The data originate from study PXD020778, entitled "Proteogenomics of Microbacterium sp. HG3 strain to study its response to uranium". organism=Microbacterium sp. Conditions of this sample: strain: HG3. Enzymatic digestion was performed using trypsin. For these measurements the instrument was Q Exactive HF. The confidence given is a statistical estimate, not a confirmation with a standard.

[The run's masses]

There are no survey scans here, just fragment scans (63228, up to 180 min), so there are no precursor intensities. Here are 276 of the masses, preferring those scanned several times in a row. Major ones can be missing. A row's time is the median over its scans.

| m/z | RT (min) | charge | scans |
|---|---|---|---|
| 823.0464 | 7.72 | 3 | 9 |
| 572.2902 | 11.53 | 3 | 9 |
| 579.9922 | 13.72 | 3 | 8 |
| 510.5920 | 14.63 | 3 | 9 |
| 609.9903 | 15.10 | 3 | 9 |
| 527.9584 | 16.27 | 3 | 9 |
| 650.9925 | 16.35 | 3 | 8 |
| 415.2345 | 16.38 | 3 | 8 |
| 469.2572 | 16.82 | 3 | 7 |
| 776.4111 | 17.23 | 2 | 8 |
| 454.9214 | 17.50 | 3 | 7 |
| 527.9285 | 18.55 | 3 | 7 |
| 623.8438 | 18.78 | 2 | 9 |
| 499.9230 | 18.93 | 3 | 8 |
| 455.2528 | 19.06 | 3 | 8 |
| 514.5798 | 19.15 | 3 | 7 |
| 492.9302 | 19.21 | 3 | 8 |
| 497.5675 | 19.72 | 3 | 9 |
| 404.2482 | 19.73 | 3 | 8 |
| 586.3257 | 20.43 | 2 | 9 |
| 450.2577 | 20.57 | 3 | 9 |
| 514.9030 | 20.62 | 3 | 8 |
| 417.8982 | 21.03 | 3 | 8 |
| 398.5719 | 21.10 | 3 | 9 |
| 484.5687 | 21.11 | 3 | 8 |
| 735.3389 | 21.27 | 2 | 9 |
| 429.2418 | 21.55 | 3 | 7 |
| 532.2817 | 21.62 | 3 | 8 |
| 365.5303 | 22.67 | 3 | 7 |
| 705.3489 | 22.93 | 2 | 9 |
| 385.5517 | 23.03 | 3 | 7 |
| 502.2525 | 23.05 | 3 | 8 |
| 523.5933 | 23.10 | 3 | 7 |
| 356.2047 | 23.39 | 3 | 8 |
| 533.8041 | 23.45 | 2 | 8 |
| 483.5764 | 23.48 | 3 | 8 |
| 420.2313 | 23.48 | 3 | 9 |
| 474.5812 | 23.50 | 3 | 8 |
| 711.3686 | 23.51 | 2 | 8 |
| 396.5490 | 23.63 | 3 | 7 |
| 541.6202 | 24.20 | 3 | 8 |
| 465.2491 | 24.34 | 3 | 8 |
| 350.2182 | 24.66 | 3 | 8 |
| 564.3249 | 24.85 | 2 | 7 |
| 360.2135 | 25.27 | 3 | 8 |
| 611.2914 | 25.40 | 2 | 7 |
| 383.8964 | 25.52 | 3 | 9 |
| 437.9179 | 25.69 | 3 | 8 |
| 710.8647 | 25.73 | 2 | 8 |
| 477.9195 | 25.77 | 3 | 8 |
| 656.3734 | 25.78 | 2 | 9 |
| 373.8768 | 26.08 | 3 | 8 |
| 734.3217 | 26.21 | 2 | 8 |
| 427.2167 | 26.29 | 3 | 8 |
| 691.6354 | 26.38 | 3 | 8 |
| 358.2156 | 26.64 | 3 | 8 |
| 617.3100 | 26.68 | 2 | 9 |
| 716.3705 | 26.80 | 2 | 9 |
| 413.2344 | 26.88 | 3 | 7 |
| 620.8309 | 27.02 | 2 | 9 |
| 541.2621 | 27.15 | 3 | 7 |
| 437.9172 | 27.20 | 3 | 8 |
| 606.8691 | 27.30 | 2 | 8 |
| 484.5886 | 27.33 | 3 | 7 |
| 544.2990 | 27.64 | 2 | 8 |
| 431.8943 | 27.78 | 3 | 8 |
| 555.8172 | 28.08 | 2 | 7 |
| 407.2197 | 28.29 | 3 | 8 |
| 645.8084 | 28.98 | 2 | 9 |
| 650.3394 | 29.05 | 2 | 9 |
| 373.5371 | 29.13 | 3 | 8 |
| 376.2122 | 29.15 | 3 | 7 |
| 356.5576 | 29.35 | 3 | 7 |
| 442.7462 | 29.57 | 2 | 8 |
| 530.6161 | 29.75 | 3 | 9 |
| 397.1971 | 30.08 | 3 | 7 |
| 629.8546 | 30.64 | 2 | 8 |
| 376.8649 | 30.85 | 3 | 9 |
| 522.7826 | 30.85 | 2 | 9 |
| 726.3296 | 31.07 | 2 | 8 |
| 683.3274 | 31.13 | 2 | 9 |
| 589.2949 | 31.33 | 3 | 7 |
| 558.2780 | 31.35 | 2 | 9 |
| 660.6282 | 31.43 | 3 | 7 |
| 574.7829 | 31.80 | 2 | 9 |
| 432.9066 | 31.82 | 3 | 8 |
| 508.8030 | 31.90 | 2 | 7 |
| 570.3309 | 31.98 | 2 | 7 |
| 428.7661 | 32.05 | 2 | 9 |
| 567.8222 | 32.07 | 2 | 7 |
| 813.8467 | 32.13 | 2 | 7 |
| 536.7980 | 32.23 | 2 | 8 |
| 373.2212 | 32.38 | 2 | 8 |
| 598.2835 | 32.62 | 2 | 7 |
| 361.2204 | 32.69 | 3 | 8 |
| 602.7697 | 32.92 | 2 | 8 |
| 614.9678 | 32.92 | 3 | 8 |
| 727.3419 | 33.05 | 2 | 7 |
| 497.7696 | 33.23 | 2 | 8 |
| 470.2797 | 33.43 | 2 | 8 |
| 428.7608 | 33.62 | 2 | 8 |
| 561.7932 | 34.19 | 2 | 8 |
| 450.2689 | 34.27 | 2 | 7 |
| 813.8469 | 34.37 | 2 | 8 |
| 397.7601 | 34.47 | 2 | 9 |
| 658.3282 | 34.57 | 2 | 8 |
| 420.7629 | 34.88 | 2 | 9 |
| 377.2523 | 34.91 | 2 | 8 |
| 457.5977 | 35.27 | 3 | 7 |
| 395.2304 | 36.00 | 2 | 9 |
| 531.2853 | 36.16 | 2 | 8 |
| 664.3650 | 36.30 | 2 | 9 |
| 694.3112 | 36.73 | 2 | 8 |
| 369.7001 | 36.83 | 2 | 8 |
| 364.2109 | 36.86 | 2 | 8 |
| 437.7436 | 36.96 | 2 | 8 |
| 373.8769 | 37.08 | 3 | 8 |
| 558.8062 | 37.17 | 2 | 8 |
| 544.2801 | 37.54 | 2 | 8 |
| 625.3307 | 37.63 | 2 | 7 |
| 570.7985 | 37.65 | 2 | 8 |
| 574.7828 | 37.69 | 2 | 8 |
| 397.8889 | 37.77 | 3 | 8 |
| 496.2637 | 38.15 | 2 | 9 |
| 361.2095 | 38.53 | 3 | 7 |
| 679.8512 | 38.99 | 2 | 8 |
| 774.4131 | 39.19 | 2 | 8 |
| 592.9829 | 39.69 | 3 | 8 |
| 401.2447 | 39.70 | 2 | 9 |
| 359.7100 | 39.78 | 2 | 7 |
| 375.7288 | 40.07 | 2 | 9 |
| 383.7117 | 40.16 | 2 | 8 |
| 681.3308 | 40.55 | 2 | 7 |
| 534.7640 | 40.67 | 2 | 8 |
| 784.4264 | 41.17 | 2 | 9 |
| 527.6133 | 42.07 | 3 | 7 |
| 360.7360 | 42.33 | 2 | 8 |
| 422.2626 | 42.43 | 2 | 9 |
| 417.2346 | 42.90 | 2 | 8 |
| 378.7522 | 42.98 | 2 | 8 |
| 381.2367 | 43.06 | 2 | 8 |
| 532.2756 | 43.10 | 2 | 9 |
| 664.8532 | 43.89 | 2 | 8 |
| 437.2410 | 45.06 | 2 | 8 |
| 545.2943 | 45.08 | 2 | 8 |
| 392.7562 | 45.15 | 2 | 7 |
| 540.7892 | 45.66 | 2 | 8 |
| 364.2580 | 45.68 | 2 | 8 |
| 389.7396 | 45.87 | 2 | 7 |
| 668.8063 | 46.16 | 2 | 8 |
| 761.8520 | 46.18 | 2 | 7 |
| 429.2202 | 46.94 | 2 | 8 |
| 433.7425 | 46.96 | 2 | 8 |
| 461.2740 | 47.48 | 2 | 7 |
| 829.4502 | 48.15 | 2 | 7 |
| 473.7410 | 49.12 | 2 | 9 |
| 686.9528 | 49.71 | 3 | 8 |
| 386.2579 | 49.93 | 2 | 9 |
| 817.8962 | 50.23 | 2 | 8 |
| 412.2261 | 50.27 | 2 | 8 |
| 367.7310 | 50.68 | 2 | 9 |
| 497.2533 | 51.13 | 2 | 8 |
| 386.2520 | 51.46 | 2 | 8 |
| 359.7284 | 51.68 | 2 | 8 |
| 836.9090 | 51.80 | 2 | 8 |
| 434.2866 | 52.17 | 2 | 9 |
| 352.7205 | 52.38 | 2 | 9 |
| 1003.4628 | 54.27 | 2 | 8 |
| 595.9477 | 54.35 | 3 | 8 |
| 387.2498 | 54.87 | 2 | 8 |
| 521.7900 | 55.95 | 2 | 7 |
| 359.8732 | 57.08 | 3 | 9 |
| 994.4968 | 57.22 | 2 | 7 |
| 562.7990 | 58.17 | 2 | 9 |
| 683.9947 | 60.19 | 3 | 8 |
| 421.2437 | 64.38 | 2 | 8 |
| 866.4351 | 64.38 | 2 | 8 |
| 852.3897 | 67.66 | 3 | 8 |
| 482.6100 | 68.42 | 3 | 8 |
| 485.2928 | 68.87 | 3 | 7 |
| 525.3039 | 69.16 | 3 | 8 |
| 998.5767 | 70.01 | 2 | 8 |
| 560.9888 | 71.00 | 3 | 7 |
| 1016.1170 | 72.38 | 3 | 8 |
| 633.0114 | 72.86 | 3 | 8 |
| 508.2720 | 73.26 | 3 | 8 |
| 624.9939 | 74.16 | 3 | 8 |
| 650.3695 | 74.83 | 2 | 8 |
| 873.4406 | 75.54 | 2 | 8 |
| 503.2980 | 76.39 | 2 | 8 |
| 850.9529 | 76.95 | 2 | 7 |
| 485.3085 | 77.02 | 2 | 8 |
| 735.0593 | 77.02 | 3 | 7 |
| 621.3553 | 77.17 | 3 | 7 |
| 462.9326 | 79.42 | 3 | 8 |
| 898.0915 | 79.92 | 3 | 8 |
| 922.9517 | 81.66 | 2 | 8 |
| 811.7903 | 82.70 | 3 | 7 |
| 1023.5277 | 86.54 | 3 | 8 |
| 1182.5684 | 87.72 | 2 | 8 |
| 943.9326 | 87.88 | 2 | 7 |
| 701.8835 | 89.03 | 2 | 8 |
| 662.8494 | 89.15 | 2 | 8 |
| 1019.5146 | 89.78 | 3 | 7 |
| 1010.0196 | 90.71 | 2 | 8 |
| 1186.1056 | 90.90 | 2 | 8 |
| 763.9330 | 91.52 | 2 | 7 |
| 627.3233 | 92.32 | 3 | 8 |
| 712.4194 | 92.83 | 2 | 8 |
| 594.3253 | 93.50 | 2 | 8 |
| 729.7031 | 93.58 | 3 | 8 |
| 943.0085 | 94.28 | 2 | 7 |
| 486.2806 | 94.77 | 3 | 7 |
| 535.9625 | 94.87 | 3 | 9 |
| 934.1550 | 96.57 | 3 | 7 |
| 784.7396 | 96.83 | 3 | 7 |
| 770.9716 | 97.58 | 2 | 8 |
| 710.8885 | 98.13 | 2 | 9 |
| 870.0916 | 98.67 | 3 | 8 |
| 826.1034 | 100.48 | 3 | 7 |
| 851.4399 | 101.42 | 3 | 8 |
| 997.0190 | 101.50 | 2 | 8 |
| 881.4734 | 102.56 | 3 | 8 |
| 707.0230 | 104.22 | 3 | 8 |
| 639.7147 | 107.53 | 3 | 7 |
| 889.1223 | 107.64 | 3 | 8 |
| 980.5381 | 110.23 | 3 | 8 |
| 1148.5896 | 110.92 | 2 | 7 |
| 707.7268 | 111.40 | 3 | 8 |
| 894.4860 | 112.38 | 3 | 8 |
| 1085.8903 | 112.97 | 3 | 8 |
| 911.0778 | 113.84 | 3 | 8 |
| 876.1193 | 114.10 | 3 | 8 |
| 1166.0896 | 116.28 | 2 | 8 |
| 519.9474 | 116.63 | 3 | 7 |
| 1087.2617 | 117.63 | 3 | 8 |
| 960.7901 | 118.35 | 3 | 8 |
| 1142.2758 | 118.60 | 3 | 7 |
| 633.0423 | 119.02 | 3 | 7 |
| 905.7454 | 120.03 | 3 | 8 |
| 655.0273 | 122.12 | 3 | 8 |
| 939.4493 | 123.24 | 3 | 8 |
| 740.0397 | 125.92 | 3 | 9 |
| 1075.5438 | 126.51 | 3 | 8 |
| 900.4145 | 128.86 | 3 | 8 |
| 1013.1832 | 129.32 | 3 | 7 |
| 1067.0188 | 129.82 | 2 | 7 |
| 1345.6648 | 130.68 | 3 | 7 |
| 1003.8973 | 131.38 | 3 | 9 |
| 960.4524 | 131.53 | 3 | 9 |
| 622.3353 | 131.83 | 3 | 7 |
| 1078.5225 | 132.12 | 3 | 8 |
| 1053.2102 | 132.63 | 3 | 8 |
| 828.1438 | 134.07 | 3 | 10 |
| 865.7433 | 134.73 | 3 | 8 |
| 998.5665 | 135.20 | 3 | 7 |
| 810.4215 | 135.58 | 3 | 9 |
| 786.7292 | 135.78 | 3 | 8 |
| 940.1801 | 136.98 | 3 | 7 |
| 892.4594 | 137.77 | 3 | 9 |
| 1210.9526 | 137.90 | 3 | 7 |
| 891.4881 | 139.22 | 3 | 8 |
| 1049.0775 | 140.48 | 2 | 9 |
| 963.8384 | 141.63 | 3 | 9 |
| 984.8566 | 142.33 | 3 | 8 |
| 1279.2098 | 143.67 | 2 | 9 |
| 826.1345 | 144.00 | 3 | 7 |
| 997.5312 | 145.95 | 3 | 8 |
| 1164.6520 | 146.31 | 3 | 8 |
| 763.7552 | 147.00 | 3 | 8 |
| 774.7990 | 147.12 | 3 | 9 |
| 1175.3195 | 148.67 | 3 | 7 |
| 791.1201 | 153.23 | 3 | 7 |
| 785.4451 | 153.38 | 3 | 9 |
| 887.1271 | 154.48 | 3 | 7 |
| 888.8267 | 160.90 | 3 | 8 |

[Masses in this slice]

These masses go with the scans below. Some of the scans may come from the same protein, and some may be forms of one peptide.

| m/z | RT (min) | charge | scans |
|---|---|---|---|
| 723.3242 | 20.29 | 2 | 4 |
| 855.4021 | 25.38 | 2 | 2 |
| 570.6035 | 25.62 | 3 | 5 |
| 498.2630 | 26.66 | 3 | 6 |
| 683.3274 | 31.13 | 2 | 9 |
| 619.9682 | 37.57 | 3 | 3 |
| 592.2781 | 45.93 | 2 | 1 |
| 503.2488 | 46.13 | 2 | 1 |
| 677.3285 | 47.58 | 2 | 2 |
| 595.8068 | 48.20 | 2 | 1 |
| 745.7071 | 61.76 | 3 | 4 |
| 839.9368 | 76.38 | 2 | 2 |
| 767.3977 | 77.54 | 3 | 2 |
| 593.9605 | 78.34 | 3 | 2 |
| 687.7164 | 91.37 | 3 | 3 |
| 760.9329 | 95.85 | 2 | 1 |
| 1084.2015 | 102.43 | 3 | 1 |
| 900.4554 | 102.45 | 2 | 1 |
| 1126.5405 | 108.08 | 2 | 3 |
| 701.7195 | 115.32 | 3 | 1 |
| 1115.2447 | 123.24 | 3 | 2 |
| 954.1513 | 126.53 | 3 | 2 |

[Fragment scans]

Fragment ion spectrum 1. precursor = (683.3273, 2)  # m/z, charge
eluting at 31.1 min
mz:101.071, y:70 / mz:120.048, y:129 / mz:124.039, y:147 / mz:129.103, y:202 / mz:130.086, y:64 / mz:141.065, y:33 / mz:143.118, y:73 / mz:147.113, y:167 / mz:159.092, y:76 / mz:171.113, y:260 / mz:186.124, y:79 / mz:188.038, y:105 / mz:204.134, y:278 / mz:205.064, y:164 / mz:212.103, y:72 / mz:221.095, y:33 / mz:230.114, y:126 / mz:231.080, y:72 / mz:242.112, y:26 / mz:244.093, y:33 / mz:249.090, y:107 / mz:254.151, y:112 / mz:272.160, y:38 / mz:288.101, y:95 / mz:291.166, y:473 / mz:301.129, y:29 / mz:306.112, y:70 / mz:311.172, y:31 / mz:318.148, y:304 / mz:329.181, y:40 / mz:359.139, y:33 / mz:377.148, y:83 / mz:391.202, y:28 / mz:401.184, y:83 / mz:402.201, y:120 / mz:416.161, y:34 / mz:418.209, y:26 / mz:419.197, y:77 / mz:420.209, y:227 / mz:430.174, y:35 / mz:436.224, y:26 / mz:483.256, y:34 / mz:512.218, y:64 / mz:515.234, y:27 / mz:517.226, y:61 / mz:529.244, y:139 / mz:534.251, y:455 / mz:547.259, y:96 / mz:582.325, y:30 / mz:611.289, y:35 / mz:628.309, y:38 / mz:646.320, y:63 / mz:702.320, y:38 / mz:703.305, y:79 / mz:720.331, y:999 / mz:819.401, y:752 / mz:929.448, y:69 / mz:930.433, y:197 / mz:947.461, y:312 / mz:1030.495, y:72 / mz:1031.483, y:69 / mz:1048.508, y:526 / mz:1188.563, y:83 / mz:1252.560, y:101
Top candidate: LGM[Oxidation]TQVWNESGK
Match confidence: 99%
Ion assignments: 147.113 = y1; 204.134 = y2; 291.166 = y3; 420.209 = y4; 534.251 = y5; 720.331 = y6; 819.401 = y7; 947.461 = y8; 1048.508 = y9; 1252.560 = y11; 171.113 = b2; 318.148 = b3; 419.197 = b4; 547.259 = b5; 646.320 = b6; 129.103 = y1-H2O; 130.086 = y1-NH3; 186.124 = y2-H2O; 402.201 = y4-H2O; 517.226 = y5-NH3; 702.320 = y6-H2O; 703.305 = y6-NH3; 929.448 = y8-H2O; 930.433 = y8-NH3; 1030.495 = y9-H2O; 1031.483 = y9-NH3; 1188.563 = y11-CH4SO; 254.151 = b3-CH4SO; 401.184 = b4-H2O; 483.256 = b5-CH4SO; 529.244 = b5-H2O; 582.325 = b6-CH4SO; 628.309 = b6-H2O; 143.118 = a2; 391.202 = a4; 205.064 = internal GM[Oxidation]; 212.103 = internal TQ-H2O; 221.095 = internal M[Oxidation]T-CO; 230.114 = internal TQ; 231.080 = internal M[Oxidation]T-H2O; 244.093 = internal NE; 249.090 = internal M[Oxidation]T; 288.101 = internal GM[Oxidation]T-H2O; 301.129 = internal WN; 306.112 = internal GM[Oxidation]T; 311.172 = internal TQV-H2O; 329.181 = internal TQV; 359.139 = internal M[Oxidation]TQ-H2O; 377.148 = internal M[Oxidation]TQ; 430.174 = internal WNE; 101.071 = Imm-Q; 159.092 = Imm-W

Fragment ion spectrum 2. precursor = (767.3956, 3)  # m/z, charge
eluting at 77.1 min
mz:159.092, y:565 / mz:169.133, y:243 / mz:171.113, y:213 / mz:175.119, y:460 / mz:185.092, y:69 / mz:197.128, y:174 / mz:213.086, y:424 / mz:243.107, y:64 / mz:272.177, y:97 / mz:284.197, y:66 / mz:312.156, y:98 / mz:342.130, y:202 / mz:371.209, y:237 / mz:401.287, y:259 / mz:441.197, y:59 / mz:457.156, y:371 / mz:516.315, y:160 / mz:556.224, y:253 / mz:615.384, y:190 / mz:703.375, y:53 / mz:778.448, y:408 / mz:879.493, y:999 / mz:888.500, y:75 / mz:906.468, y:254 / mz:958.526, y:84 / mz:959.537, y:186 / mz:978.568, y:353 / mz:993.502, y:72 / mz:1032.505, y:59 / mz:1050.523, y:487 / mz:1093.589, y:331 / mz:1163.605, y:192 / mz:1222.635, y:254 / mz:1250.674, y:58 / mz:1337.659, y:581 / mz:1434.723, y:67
Top candidate: no peptide assigned

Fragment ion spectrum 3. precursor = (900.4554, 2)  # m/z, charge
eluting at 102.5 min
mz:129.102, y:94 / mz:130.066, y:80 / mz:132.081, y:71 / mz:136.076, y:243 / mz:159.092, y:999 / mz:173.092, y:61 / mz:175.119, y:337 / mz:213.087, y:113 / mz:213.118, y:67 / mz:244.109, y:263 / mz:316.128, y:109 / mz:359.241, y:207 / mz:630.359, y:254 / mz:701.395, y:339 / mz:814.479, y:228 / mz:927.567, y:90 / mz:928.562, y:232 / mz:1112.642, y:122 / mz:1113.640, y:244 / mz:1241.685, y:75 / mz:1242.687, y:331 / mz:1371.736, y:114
Top candidate: GWWEEGQLIAGVDAIR
Match confidence: 99%
Ion assignments: 175.119 = y1; 359.241 = y3; 630.359 = y6; 701.395 = y7; 814.479 = y8; 927.567 = y9; 1112.642 = y11; 1241.685 = y12; 244.109 = b2; 316.128 = internal WE; 159.092 = Imm-W

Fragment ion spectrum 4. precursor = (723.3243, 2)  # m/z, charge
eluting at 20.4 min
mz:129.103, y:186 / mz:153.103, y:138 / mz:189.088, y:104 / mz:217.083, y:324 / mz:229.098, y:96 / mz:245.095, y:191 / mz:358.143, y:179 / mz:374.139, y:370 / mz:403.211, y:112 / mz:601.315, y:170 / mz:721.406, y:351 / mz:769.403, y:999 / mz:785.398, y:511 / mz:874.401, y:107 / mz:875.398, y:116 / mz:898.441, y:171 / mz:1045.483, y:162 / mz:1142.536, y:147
Top candidate: SESPM[Oxidation]EPAPTPMR
Match confidence: 99%
Ion assignments: 403.211 = y3; 601.315 = y5; 769.403 = y7; 898.441 = y8; 1045.483 = y9; 1142.536 = y10; 217.083 = b2; 189.088 = a2; 245.095 = internal PM[Oxidation]; 374.139 = internal PM[Oxidation]E

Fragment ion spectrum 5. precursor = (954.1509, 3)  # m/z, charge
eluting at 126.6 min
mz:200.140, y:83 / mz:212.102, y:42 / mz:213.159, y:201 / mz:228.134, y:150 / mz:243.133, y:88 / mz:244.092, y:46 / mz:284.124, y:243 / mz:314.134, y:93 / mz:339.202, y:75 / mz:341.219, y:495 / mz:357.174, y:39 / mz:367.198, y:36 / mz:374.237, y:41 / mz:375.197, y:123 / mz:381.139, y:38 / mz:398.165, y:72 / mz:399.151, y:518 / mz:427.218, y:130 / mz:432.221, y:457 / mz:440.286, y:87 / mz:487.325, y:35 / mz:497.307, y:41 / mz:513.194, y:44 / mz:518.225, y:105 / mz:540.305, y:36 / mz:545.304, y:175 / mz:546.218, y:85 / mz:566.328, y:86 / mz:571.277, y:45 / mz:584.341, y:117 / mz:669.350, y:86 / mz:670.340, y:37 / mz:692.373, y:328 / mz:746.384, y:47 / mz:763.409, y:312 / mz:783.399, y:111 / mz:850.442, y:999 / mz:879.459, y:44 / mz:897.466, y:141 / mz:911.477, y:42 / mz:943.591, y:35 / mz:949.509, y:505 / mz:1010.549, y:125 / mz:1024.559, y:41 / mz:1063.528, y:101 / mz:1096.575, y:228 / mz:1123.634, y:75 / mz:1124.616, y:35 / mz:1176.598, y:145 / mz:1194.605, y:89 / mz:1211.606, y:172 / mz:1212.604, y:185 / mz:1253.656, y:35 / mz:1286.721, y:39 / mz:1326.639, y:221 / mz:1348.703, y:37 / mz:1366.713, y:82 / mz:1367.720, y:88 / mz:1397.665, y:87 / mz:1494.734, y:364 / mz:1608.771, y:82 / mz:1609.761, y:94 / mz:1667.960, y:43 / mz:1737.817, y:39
Top candidate: IVQVGSPSEIIENPADDFVSAFIGAER
Match confidence: 99%
Ion assignments: 375.197 = y3; 432.221 = y4; 545.304 = y5; 692.373 = y6; 763.409 = y7; 850.442 = y8; 949.509 = y9; 1096.575 = y10; 1211.606 = y11; 1326.639 = y12; 1397.665 = y13; 1494.734 = y14; 1608.771 = y15; 1737.817 = y16; 213.159 = b2; 341.219 = b3; 440.286 = b4; 497.307 = b5; 584.341 = b6; 897.466 = b9; 1010.549 = b10; 1123.634 = b11; 1366.713 = b13; 746.384 = y7-NH3; 566.328 = b6-H2O; 879.459 = b9-H2O; 1348.703 = b13-H2O; 200.140 = internal VQ-CO; 212.102 = internal NP; 228.134 = internal VQ; 243.133 = internal EI; 244.092 = internal EN; 284.124 = internal PAD; 314.134 = internal PSE; 357.174 = internal IEN; 398.165 = internal NPAD; 399.151 = internal PADD; 427.218 = internal PSEI; 540.305 = internal PSEII; 546.218 = internal PADDF; 1212.604 = y11+i; 1367.720 = b13+i; 1609.761 = y15+i

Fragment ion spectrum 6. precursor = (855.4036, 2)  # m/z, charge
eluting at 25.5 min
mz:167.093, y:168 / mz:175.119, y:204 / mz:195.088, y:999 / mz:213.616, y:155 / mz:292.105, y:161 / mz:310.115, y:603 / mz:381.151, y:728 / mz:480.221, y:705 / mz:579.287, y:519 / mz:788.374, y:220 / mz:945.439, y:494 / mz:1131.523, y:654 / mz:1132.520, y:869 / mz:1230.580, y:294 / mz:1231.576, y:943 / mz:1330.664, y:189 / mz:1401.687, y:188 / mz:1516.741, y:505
Top candidate: GHDAVVWSAGAGGGSPER
Match confidence: 90%
Ion assignments: 175.119 = y1; 945.439 = y11; 1131.523 = y12; 1230.580 = y13; 195.088 = b2; 310.115 = b3; 381.151 = b4; 480.221 = b5; 579.287 = b6; 292.105 = b3-H2O; 167.093 = a2; 1132.520 = y12+i

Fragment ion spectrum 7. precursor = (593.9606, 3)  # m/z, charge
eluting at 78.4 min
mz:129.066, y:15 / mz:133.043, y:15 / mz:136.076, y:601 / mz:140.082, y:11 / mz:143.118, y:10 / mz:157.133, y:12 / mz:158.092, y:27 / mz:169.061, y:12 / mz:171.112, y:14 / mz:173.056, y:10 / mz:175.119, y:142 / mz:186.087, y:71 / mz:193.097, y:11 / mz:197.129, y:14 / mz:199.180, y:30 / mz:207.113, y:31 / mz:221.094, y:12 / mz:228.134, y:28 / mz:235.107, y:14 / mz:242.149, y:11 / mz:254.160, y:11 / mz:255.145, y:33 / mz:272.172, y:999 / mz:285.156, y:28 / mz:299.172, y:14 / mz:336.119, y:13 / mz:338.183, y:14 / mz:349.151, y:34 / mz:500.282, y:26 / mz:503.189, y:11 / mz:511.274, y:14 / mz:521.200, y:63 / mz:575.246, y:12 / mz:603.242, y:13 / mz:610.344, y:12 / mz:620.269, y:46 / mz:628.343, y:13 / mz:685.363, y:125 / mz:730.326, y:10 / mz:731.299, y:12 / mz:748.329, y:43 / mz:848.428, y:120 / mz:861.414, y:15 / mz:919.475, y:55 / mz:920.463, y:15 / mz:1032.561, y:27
Top candidate: DGYNAVQIAYGQIDPR
Match confidence: 99%
Ion assignments: 175.119 = y1; 272.172 = y2; 500.282 = y4; 628.343 = y5; 685.363 = y6; 848.428 = y7; 919.475 = y8; 1032.561 = y9; 173.056 = b2; 336.119 = b3; 521.200 = b5; 620.269 = b6; 748.329 = b7; 861.414 = b8; 158.092 = y1-NH3; 254.160 = y2-H2O; 255.145 = y2-NH3; 503.189 = b5-H2O; 603.242 = b6-NH3; 730.326 = b7-H2O; 731.299 = b7-NH3; 143.118 = internal AV-CO; 171.112 = internal AV; 186.087 = internal NA; 193.097 = internal GY-CO; 207.113 = internal AY-CO; 221.094 = internal GY; 228.134 = internal VQ; 235.107 = internal AY; 242.149 = internal QI; 285.156 = internal NAV; 299.172 = internal AVQ; 349.151 = internal YNA; 136.076 = Imm-Y

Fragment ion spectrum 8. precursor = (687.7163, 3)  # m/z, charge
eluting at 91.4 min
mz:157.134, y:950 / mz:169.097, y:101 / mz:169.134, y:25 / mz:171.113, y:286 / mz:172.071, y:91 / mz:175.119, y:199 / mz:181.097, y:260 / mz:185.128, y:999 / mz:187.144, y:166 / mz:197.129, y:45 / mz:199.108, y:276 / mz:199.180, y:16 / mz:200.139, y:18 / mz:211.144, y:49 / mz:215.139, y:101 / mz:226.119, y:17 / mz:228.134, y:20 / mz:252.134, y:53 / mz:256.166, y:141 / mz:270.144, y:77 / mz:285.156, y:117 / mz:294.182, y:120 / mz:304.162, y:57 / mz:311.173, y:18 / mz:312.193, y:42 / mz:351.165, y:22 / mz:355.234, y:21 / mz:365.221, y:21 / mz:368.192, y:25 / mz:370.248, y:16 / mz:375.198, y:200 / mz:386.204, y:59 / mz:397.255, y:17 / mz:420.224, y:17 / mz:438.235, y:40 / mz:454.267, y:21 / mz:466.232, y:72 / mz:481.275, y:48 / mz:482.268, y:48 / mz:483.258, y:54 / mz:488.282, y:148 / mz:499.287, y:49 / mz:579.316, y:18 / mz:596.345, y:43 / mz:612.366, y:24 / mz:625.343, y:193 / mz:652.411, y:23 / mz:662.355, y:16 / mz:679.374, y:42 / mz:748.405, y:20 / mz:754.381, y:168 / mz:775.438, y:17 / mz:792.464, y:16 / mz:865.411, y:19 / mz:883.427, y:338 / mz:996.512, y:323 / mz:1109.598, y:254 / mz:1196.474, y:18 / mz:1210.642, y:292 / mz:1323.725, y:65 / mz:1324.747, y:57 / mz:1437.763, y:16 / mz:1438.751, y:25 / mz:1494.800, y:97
Top candidate: ALAPTLGNLTLLEEHLAER
Match confidence: 99%
Ion assignments: 175.119 = y1; 304.162 = y2; 375.198 = y3; 488.282 = y4; 625.343 = y5; 754.381 = y6; 883.427 = y7; 996.512 = y8; 1109.598 = y9; 1210.642 = y10; 1323.725 = y11; 1437.763 = y12; 1494.800 = y13; 185.128 = b2; 256.166 = b3; 454.267 = b5; 865.411 = y7-H2O; 157.134 = a2; 169.097 = internal AP; 171.113 = internal LG; 172.071 = internal GN; 181.097 = internal PT-H2O; 187.144 = internal TL-CO; 197.129 = internal TL-H2O; 199.108 = internal PT; 200.139 = internal NL-CO; 215.139 = internal TL; 228.134 = internal NL; 252.134 = internal APT-H2O; 270.144 = internal APT; 285.156 = internal LGN; 294.182 = internal PTL-H2O; 312.193 = internal PTL; 386.204 = internal TLGN; 483.258 = internal PTLGN

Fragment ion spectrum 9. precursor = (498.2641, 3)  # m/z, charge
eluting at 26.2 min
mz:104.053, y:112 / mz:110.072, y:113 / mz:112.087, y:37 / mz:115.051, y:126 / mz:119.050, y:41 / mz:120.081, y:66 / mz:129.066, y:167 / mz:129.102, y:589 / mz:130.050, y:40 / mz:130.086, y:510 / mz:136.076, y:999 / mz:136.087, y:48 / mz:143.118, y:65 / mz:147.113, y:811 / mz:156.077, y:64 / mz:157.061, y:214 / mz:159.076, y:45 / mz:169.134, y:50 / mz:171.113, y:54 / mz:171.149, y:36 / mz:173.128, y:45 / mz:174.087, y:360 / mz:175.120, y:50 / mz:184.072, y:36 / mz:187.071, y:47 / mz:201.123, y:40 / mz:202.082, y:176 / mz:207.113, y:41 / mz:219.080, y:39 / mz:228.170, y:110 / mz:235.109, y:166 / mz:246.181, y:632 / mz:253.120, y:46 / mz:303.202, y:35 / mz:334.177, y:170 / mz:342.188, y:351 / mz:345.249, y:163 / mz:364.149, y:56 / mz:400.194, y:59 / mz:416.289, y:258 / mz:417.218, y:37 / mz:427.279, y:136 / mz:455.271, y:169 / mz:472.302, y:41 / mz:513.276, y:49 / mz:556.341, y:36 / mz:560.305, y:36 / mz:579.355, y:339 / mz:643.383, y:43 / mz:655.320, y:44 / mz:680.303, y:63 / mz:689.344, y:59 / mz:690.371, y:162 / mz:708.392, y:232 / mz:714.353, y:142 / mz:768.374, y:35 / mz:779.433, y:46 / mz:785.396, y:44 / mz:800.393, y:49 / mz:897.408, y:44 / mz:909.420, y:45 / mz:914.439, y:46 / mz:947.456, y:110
Top candidate: NSIRQDAEYAVVK
Match confidence: 99%
Ion assignments: 147.113 = y1; 246.181 = y2; 345.249 = y3; 173.128 = y3²⁺; 416.289 = y4; 579.355 = y5; 708.392 = y6; 779.433 = y7; 202.082 = b2; 714.353 = b6; 785.396 = b7; 914.439 = b8; 129.102 = y1-H2O; 130.086 = y1-NH3; 228.170 = y2-H2O; 690.371 = y6-H2O; 184.072 = b2-H2O; 768.374 = b7-NH3; 897.408 = b8-NH3; 174.087 = a2; 143.118 = internal AV-CO; 159.076 = internal DA-CO; 171.113 = internal AV; 187.071 = internal DA; 201.123 = internal SI; 207.113 = internal YA-CO; 235.109 = internal YA; 334.177 = internal YAV; 364.149 = internal AEY; 400.194 = internal RQD; 513.276 = internal IRQD; 112.087 = Imm-R-NH3; 136.076 = Imm-Y
Probably co-isolated: RGQIQSMEDAAGVK [z=3] - 303.202 = y3; 342.188 = b3; 455.271 = b4; 560.305 = y6; 689.344 = y7

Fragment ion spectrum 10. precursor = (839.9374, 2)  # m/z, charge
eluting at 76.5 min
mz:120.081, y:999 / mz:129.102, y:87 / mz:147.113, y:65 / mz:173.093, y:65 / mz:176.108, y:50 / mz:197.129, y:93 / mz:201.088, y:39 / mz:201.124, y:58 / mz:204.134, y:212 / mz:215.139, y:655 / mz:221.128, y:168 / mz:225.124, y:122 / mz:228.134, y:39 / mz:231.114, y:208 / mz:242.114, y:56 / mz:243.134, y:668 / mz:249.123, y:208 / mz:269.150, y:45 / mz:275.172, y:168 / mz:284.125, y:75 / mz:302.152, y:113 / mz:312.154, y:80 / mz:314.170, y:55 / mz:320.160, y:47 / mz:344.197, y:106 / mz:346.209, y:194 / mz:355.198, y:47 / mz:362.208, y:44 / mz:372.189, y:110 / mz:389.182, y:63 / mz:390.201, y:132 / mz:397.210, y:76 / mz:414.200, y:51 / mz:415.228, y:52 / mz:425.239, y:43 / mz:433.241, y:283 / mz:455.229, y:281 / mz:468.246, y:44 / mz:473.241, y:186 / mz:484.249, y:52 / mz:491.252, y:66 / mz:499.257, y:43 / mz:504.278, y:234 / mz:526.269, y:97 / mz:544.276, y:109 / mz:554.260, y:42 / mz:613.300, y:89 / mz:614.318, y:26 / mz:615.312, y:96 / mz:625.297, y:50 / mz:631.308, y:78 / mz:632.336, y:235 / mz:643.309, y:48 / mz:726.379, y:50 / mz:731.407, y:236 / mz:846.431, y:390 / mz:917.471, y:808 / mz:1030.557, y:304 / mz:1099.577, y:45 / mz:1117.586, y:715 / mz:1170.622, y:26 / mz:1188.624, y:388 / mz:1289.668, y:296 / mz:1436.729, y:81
Top candidate: ELFTASLADVQASAAGK
Match confidence: 99%
Ion assignments: 147.113 = y1; 204.134 = y2; 275.172 = y3; 346.209 = y4; 433.241 = y5; 504.278 = y6; 632.336 = y7; 731.407 = y8; 846.431 = y9; 917.471 = y10; 1030.557 = y11; 1117.586 = y12; 1188.624 = y13; 1289.668 = y14; 1436.729 = y15; 243.134 = b2; 390.201 = b3; 491.252 = b4; 129.102 = y1-H2O; 415.228 = y5-H2O; 615.312 = y7-NH3; 1099.577 = y12-H2O; 1170.622 = y13-H2O; 225.124 = b2-H2O; 372.189 = b3-H2O; 473.241 = b4-H2O; 544.276 = b5-H2O; 631.308 = b6-H2O; 215.139 = a2; 362.208 = a3; 173.093 = internal TA; 201.124 = internal SL; 221.128 = internal FT-CO; 228.134 = internal VQ; 231.114 = internal FT-H2O; 249.123 = internal FT; 302.152 = internal FTA-H2O; 320.160 = internal FTA; 414.200 = internal ADVQ; 120.081 = Imm-F

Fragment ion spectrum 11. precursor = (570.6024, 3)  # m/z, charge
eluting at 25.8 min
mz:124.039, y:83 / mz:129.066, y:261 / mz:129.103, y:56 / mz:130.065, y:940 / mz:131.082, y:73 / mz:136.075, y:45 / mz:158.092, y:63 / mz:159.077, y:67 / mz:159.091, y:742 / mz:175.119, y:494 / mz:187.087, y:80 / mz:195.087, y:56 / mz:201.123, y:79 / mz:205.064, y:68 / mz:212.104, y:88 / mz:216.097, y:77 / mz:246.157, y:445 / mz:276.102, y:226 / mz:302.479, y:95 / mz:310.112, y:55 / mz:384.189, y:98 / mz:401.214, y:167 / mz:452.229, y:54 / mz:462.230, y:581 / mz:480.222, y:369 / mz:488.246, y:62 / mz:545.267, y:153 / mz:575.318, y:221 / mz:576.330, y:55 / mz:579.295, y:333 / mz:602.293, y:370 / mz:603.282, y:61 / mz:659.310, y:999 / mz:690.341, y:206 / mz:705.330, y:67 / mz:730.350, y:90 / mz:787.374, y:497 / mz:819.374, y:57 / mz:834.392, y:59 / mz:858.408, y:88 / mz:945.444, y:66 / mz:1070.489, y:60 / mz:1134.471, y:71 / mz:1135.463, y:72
The same neutral mass as scan 6, in a different charge state and at about the same time. The peaks in common include that scan's b2, b3, b5, b6, y1 and y11.
Top candidate: GHDAVVWSAGAGGGSPER
Match confidence: 99%
Ion assignments: 175.119 = y1; 401.214 = y3; 488.246 = y4; 545.267 = y5; 602.293 = y6; 659.310 = y7; 730.350 = y8; 787.374 = y9; 858.408 = y10; 945.444 = y11; 195.087 = b2; 310.112 = b3; 480.222 = b5; 579.295 = b6; 462.230 = b9²⁺; 158.092 = y1-NH3; 384.189 = y3-NH3; 834.392 = b8-H2O; 452.229 = a5; 129.066 = internal AG; 131.082 = internal SA-CO; 159.077 = internal SA; 216.097 = internal SAG; 159.091 = Imm-W

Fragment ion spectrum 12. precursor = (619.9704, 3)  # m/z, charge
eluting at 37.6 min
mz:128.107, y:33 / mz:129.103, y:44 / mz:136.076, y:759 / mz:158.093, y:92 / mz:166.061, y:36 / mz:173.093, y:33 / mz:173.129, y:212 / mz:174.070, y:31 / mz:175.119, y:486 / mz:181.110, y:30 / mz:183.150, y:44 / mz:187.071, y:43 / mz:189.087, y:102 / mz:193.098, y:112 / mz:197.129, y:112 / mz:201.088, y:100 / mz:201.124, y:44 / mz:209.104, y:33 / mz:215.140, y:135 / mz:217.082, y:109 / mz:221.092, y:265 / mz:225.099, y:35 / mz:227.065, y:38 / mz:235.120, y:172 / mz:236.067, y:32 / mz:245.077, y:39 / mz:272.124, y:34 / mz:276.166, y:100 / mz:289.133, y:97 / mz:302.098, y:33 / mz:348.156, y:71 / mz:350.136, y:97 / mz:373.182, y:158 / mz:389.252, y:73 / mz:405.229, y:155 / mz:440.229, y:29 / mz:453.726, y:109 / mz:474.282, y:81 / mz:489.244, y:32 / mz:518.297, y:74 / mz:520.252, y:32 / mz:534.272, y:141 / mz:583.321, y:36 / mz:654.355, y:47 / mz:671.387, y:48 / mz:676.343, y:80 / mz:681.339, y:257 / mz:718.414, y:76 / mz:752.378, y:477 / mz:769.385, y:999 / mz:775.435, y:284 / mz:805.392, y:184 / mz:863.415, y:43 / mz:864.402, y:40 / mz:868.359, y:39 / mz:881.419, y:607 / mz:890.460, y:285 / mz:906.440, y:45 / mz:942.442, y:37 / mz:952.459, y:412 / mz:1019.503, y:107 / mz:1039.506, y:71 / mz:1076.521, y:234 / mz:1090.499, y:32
Top candidate: SERPIADHAEAFEVMR
Match confidence: 99%
Ion assignments: 175.119 = y1; 405.229 = y3; 534.272 = y4; 681.339 = y5; 752.378 = y6; 881.419 = y7; 952.459 = y8; 217.082 = b2; 373.182 = b3; 583.321 = b5; 654.355 = b6; 769.385 = b7; 906.440 = b8; 453.726 = b8²⁺; 489.244 = b9²⁺; 158.093 = y1-NH3; 289.133 = y2-NH3; 863.415 = y7-H2O; 189.087 = a2; 173.093 = internal AE-CO; 181.110 = internal HA-CO; 187.071 = internal AD; 201.088 = internal AE; 209.104 = internal HA; 272.124 = internal AEA; 348.156 = internal EAF

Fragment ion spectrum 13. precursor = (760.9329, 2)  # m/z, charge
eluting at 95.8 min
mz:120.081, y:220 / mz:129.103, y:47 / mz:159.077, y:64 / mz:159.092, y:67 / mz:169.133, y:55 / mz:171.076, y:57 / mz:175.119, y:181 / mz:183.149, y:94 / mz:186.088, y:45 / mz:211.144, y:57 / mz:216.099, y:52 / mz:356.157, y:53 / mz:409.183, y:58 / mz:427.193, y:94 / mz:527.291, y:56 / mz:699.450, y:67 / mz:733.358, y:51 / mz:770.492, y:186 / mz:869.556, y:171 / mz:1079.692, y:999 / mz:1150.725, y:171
Top candidate: no reliable match

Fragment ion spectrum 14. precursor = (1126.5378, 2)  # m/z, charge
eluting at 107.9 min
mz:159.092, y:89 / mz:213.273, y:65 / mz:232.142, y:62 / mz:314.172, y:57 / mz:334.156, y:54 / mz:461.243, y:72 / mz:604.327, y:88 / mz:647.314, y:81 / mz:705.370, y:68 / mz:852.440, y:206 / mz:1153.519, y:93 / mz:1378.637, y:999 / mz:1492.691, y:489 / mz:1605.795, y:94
Top candidate: LAEFWLNPQGEDFTGPFAGR
Match confidence: 99%
Ion assignments: 232.142 = y2; 604.327 = y6; 705.370 = y7; 852.440 = y8; 1153.519 = y11; 1378.637 = y13; 1492.691 = y14; 1605.795 = y15; 314.172 = b3; 461.243 = b4; 647.314 = b5; 334.156 = internal FW; 159.092 = Imm-W

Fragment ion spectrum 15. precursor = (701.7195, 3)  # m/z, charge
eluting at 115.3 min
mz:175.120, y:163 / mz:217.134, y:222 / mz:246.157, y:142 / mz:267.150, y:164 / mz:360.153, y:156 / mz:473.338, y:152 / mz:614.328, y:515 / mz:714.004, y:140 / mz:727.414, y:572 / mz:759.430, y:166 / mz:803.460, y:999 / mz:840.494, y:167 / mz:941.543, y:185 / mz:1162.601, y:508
Top candidate: RVDTAAILTPFDPVVWFR
Match confidence: 90%
Ion assignments: 175.120 = y1; 803.460 = y6; 1162.601 = y9; 614.328 = b6; 727.414 = b7; 840.494 = b8; 941.543 = b9

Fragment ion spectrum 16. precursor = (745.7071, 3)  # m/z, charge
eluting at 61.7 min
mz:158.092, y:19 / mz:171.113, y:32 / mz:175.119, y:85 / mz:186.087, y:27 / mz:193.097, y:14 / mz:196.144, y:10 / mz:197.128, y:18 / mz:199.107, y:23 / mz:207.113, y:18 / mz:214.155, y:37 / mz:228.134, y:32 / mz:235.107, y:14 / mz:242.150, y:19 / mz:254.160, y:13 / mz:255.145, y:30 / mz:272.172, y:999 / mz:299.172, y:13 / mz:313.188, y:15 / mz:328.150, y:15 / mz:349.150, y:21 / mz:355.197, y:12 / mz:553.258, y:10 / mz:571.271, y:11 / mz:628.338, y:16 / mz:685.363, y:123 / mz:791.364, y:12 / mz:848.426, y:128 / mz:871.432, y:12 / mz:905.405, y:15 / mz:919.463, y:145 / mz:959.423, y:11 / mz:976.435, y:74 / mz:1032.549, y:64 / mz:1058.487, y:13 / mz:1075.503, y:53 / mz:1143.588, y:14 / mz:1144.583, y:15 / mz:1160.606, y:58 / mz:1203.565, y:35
Compared with scan 7, the neutral mass is about 455.24 Da heavier. Recurring here: scan 7's y1, y2, y5, y6, y7, y8 and y9. Shifted by that mass: scan 7's b3 to 791.364 (b7 here), b5 to 976.435 (b9 here), b6 to 1075.503 (b10 here), b7 to 1203.565 (b11 here).
Top candidate: TPEKDGYNAVQIAYGQIDPR
Match confidence: 99%
Ion assignments: 175.119 = y1; 272.172 = y2; 628.338 = y5; 685.363 = y6; 848.426 = y7; 919.463 = y8; 1032.549 = y9; 1160.606 = y10; 199.107 = b2; 328.150 = b3; 571.271 = b5; 791.364 = b7; 905.405 = b8; 976.435 = b9; 1075.503 = b10; 1203.565 = b11; 158.092 = y1-NH3; 254.160 = y2-H2O; 255.145 = y2-NH3; 1143.588 = y10-NH3; 553.258 = b5-H2O; 1058.487 = b10-NH3; 171.113 = a2; 186.087 = internal NA; 207.113 = internal AY-CO; 214.155 = internal QI-CO; 228.134 = internal VQ; 235.107 = internal AY; 242.150 = internal QI; 299.172 = internal AVQ; 313.188 = internal QIA; 349.150 = internal YNA; 355.197 = internal PEK; 1144.583 = y10-NH3+i

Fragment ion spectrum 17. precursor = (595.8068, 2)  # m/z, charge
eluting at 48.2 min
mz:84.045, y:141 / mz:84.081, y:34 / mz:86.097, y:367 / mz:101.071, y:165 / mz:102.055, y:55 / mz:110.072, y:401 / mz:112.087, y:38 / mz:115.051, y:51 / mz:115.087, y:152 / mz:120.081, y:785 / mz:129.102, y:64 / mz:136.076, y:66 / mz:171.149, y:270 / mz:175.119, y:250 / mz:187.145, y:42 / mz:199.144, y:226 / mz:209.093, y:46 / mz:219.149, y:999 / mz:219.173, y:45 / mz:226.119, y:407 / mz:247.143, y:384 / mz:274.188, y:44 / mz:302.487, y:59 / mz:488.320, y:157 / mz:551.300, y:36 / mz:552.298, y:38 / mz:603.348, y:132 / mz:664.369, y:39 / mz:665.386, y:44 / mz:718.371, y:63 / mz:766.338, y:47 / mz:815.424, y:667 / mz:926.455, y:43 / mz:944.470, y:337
Top candidate: FVEPDDTLVR
Match confidence: 99%
Ion assignments: 175.119 = y1; 274.188 = y2; 488.320 = y4; 603.348 = y5; 718.371 = y6; 815.424 = y7; 944.470 = y8; 247.143 = b2; 926.455 = y8-H2O; 219.149 = a2; 84.045 = Imm-E-H2O; 86.097 = Imm-L/I; 102.055 = Imm-E; 112.087 = Imm-R-NH3; 120.081 = Imm-F

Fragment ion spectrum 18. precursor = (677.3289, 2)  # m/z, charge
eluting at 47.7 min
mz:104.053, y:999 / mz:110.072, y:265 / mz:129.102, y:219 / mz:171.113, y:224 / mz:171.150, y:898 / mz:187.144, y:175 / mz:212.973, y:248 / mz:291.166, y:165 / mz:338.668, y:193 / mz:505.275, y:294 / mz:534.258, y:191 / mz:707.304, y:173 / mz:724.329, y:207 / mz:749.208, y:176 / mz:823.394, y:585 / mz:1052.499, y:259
Top candidate: LGMTQVW[Trp->Kynurenin]NESGK
Match confidence: 90%
Ion assignments: 291.166 = y3; 724.329 = y6; 823.394 = y7; 1052.499 = y9; 171.113 = b2; 129.102 = y1-H2O; 707.304 = y6-NH3; 104.053 = Imm-M

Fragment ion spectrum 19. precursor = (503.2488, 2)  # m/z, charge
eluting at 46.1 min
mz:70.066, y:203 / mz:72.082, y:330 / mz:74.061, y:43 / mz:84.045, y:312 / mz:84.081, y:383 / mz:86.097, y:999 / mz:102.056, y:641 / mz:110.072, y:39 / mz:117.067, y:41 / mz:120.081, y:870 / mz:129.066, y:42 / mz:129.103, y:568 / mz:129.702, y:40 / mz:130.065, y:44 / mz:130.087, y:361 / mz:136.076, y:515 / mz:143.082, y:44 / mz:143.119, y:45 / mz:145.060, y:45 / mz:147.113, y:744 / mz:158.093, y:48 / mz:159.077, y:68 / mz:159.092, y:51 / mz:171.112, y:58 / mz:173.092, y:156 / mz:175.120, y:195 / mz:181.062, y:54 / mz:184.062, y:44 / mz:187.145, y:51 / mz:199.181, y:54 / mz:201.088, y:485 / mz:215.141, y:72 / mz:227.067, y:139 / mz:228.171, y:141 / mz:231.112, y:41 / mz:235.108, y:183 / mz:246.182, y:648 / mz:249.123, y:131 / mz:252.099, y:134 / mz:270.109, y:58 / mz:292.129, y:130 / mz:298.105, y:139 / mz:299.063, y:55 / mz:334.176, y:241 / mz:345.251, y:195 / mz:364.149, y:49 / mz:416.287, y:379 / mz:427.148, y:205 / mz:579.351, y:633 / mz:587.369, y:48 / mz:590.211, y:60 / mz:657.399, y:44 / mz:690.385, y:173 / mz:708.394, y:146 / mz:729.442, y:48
Compared with scan 9, this peptide measures about 487.29 Da lighter. Shared peaks include scan 9's y1, y2, y3, y4, y5 and y6. Shifted by that mass: that scan's b6 to 227.067 (b2 here), b7 to 298.105 (b3 here), b8 to 427.148 (b4 here).
Top candidate: [Gln->pyro-Glu]-QDAEYAVVK
Match confidence: 99%
Ion assignments: 147.113 = y1; 246.182 = y2; 345.251 = y3; 416.287 = y4; 579.351 = y5; 708.394 = y6; 227.067 = b2; 298.105 = b3; 427.148 = b4; 590.211 = b5; 129.103 = y1-H2O; 130.087 = y1-NH3; 228.171 = y2-H2O; 690.385 = y6-H2O; 84.045 = a1; 270.109 = a3; 143.119 = internal AV-CO; 171.112 = internal AV; 173.092 = internal AE-CO; 201.088 = internal AE; 235.108 = internal YA; 334.176 = internal YAV; 364.149 = internal AEY; 72.082 = Imm-V; 84.081 = Imm-K-NH3; 102.056 = Imm-E; 136.076 = Imm-Y

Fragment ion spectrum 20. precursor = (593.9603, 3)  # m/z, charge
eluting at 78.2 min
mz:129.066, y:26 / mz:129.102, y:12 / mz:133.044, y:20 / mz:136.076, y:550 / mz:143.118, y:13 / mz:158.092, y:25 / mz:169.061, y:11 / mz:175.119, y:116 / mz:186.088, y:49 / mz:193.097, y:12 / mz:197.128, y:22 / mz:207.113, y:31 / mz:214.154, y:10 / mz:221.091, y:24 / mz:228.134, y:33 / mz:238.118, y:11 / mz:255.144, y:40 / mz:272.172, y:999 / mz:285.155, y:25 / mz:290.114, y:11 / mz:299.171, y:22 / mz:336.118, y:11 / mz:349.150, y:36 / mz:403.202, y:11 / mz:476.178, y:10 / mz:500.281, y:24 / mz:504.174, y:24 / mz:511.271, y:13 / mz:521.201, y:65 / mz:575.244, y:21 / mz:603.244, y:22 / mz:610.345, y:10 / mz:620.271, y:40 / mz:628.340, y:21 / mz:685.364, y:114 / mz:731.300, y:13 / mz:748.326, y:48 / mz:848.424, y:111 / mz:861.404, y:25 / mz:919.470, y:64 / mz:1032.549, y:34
The same precursor as scan 7 and at about the same time. The peaks in common include that scan's y1, y2, y4, y5, y6, y7, y8 and y9.
Top candidate: DGYNAVQIAYGQIDPR
Match confidence: 99%
Ion assignments: 175.119 = y1; 272.172 = y2; 500.281 = y4; 628.340 = y5; 685.364 = y6; 848.424 = y7; 919.470 = y8; 1032.549 = y9; 336.118 = b3; 521.201 = b5; 620.271 = b6; 748.326 = b7; 861.404 = b8; 158.092 = y1-NH3; 255.144 = y2-NH3; 504.174 = b5-NH3; 603.244 = b6-NH3; 731.300 = b7-NH3; 186.088 = internal NA; 193.097 = internal GY-CO; 221.091 = internal GY; 228.134 = internal VQ; 285.155 = internal NAV; 299.171 = internal AVQ; 349.150 = internal YNA; 136.076 = Imm-Y

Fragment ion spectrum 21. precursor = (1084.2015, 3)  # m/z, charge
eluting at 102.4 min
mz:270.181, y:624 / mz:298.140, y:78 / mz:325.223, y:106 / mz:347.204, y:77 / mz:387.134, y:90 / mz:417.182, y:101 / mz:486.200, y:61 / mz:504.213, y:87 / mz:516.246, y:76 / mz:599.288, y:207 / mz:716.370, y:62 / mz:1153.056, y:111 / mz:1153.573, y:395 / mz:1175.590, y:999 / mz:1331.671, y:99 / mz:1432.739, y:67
Top candidate: VLGMDTVIDPYTEPARWESIEQIEETAR picked at isotope +2
Match confidence: 45%
Other contenders: VLGMDTVIDPYTEPARWETVEQIEETAR picked at isotope +2 (15%)
Ion assignments (first sequence): 347.204 = y3; 1175.590 = y10; 1153.056 = y19²⁺; 270.181 = b3; 516.246 = b5; 716.370 = b7; 599.288 = b6-H2O; 298.140 = internal EPA; 417.182 = internal LGMD

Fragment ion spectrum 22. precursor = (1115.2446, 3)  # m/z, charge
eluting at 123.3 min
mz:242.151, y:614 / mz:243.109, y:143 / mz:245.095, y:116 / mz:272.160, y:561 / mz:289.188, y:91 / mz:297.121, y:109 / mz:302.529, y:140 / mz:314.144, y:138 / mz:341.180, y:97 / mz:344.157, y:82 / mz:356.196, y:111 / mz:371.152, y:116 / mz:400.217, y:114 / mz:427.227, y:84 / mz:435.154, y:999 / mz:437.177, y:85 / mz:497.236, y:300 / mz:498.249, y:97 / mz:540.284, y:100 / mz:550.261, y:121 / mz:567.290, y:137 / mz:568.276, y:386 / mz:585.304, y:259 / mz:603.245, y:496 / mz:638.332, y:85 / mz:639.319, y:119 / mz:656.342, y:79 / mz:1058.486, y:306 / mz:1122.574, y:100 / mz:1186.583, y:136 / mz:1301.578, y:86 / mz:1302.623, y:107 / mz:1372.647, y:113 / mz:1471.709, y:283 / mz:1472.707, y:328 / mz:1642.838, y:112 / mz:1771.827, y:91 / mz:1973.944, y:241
Top candidate: SALQNAASIAALFLTTEAVVADKPEKTPAPM[Oxidation]GD
Match confidence: 90%
Ion assignments: 435.154 = y4; 603.245 = y6; 1058.486 = y10; 1186.583 = y11; 1301.578 = y12; 1372.647 = y13; 1471.709 = y14; 272.160 = b3; 400.217 = b4; 585.304 = b6; 656.342 = b7; 1122.574 = y11-CH4SO; 497.236 = b5-NH3; 567.290 = b6-H2O; 568.276 = b6-NH3; 638.332 = b7-H2O; 639.319 = b7-NH3; 242.151 = internal LQ; 243.109 = internal QN; 245.095 = internal PM[Oxidation]; 314.144 = internal QNA; 341.180 = internal DKP; 344.157 = internal NAAS; 356.196 = internal LQN; 1472.707 = y14+i

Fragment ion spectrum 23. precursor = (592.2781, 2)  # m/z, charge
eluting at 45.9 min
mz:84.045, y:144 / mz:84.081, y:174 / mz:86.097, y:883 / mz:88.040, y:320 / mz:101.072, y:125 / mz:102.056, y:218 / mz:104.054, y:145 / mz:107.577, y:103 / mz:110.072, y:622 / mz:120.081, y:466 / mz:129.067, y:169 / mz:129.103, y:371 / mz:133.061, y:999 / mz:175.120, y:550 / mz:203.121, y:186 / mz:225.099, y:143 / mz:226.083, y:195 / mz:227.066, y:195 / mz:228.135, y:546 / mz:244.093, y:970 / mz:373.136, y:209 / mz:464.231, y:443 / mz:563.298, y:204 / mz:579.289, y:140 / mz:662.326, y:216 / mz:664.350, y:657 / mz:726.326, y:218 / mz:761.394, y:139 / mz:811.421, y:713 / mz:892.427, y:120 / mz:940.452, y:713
Top candidate: DQEFTVGTMR
Match confidence: 90%
Ion assignments: 175.120 = y1; 464.231 = y4; 563.298 = y5; 664.350 = y6; 811.421 = y7; 940.452 = y8; 244.093 = b2; 373.136 = b3; 226.083 = b2-H2O; 227.066 = b2-NH3; 88.040 = a1; 84.045 = Imm-E-H2O; 101.072 = Imm-Q; 102.056 = Imm-E; 104.054 = Imm-M; 120.081 = Imm-F

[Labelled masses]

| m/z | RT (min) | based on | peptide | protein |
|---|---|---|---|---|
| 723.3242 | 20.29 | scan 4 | SESPM[Oxidation]EPAPTPMR | - |
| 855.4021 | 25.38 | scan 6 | GHDAVVWSAGAGGGSPER | - |
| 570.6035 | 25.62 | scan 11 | GHDAVVWSAGAGGGSPER | - |
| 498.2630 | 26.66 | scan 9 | NSIRQDAEYAVVK | rplJ |
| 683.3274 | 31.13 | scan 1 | LGM[Oxidation]TQVWNESGK | rplC |
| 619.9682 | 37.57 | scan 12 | SERPIADHAEAFEVMR | - |
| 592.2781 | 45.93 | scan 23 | DQEFTVGTMR | - |
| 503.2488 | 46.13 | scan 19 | [Gln->pyro-Glu]-QDAEYAVVK | rplJ |
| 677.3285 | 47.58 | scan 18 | LGMTQVW[Trp->Kynurenin]NESGK | rplC |
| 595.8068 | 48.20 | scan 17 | FVEPDDTLVR | - |
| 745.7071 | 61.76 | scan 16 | TPEKDGYNAVQIAYGQIDPR | rplC |
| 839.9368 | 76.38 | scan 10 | ELFTASLADVQASAAGK | - |
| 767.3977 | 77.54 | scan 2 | unassigned | - |
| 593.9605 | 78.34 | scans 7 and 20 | DGYNAVQIAYGQIDPR | rplC |
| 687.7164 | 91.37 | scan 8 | ALAPTLGNLTLLEEHLAER | - |
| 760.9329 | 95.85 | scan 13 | unassigned | - |
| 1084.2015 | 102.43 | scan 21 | VLGMDTVIDPYTEPARWESIEQIEETAR picked at isotope +2 (only a guess) | - |
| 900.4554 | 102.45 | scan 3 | GWWEEGQLIAGVDAIR | pip |
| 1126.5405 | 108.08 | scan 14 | LAEFWLNPQGEDFTGPFAGR | - |
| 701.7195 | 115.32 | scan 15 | RVDTAAILTPFDPVVWFR | - |
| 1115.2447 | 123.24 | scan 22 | SALQNAASIAALFLTTEAVVADKPEKTPAPM[Oxidation]GD | - |
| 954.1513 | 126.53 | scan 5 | IVQVGSPSEIIENPADDFVSAFIGAER | - |

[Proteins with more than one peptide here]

- Scans 1, 7, 16, 18 and 20: 3 peptides of Large ribosomal subunit protein uL3 (rplC, A0AAJ5V914, Microbacterium maritypicum). These scans cover residues 17-28 and 47-66 of its 219 residues.
- Scans 9 and 19: 2 peptides of 50S ribosomal protein L10 (rplJ, A0ACD4B453, Microbacterium maritypicum). These scans cover residues 39-51 of its 162 residues.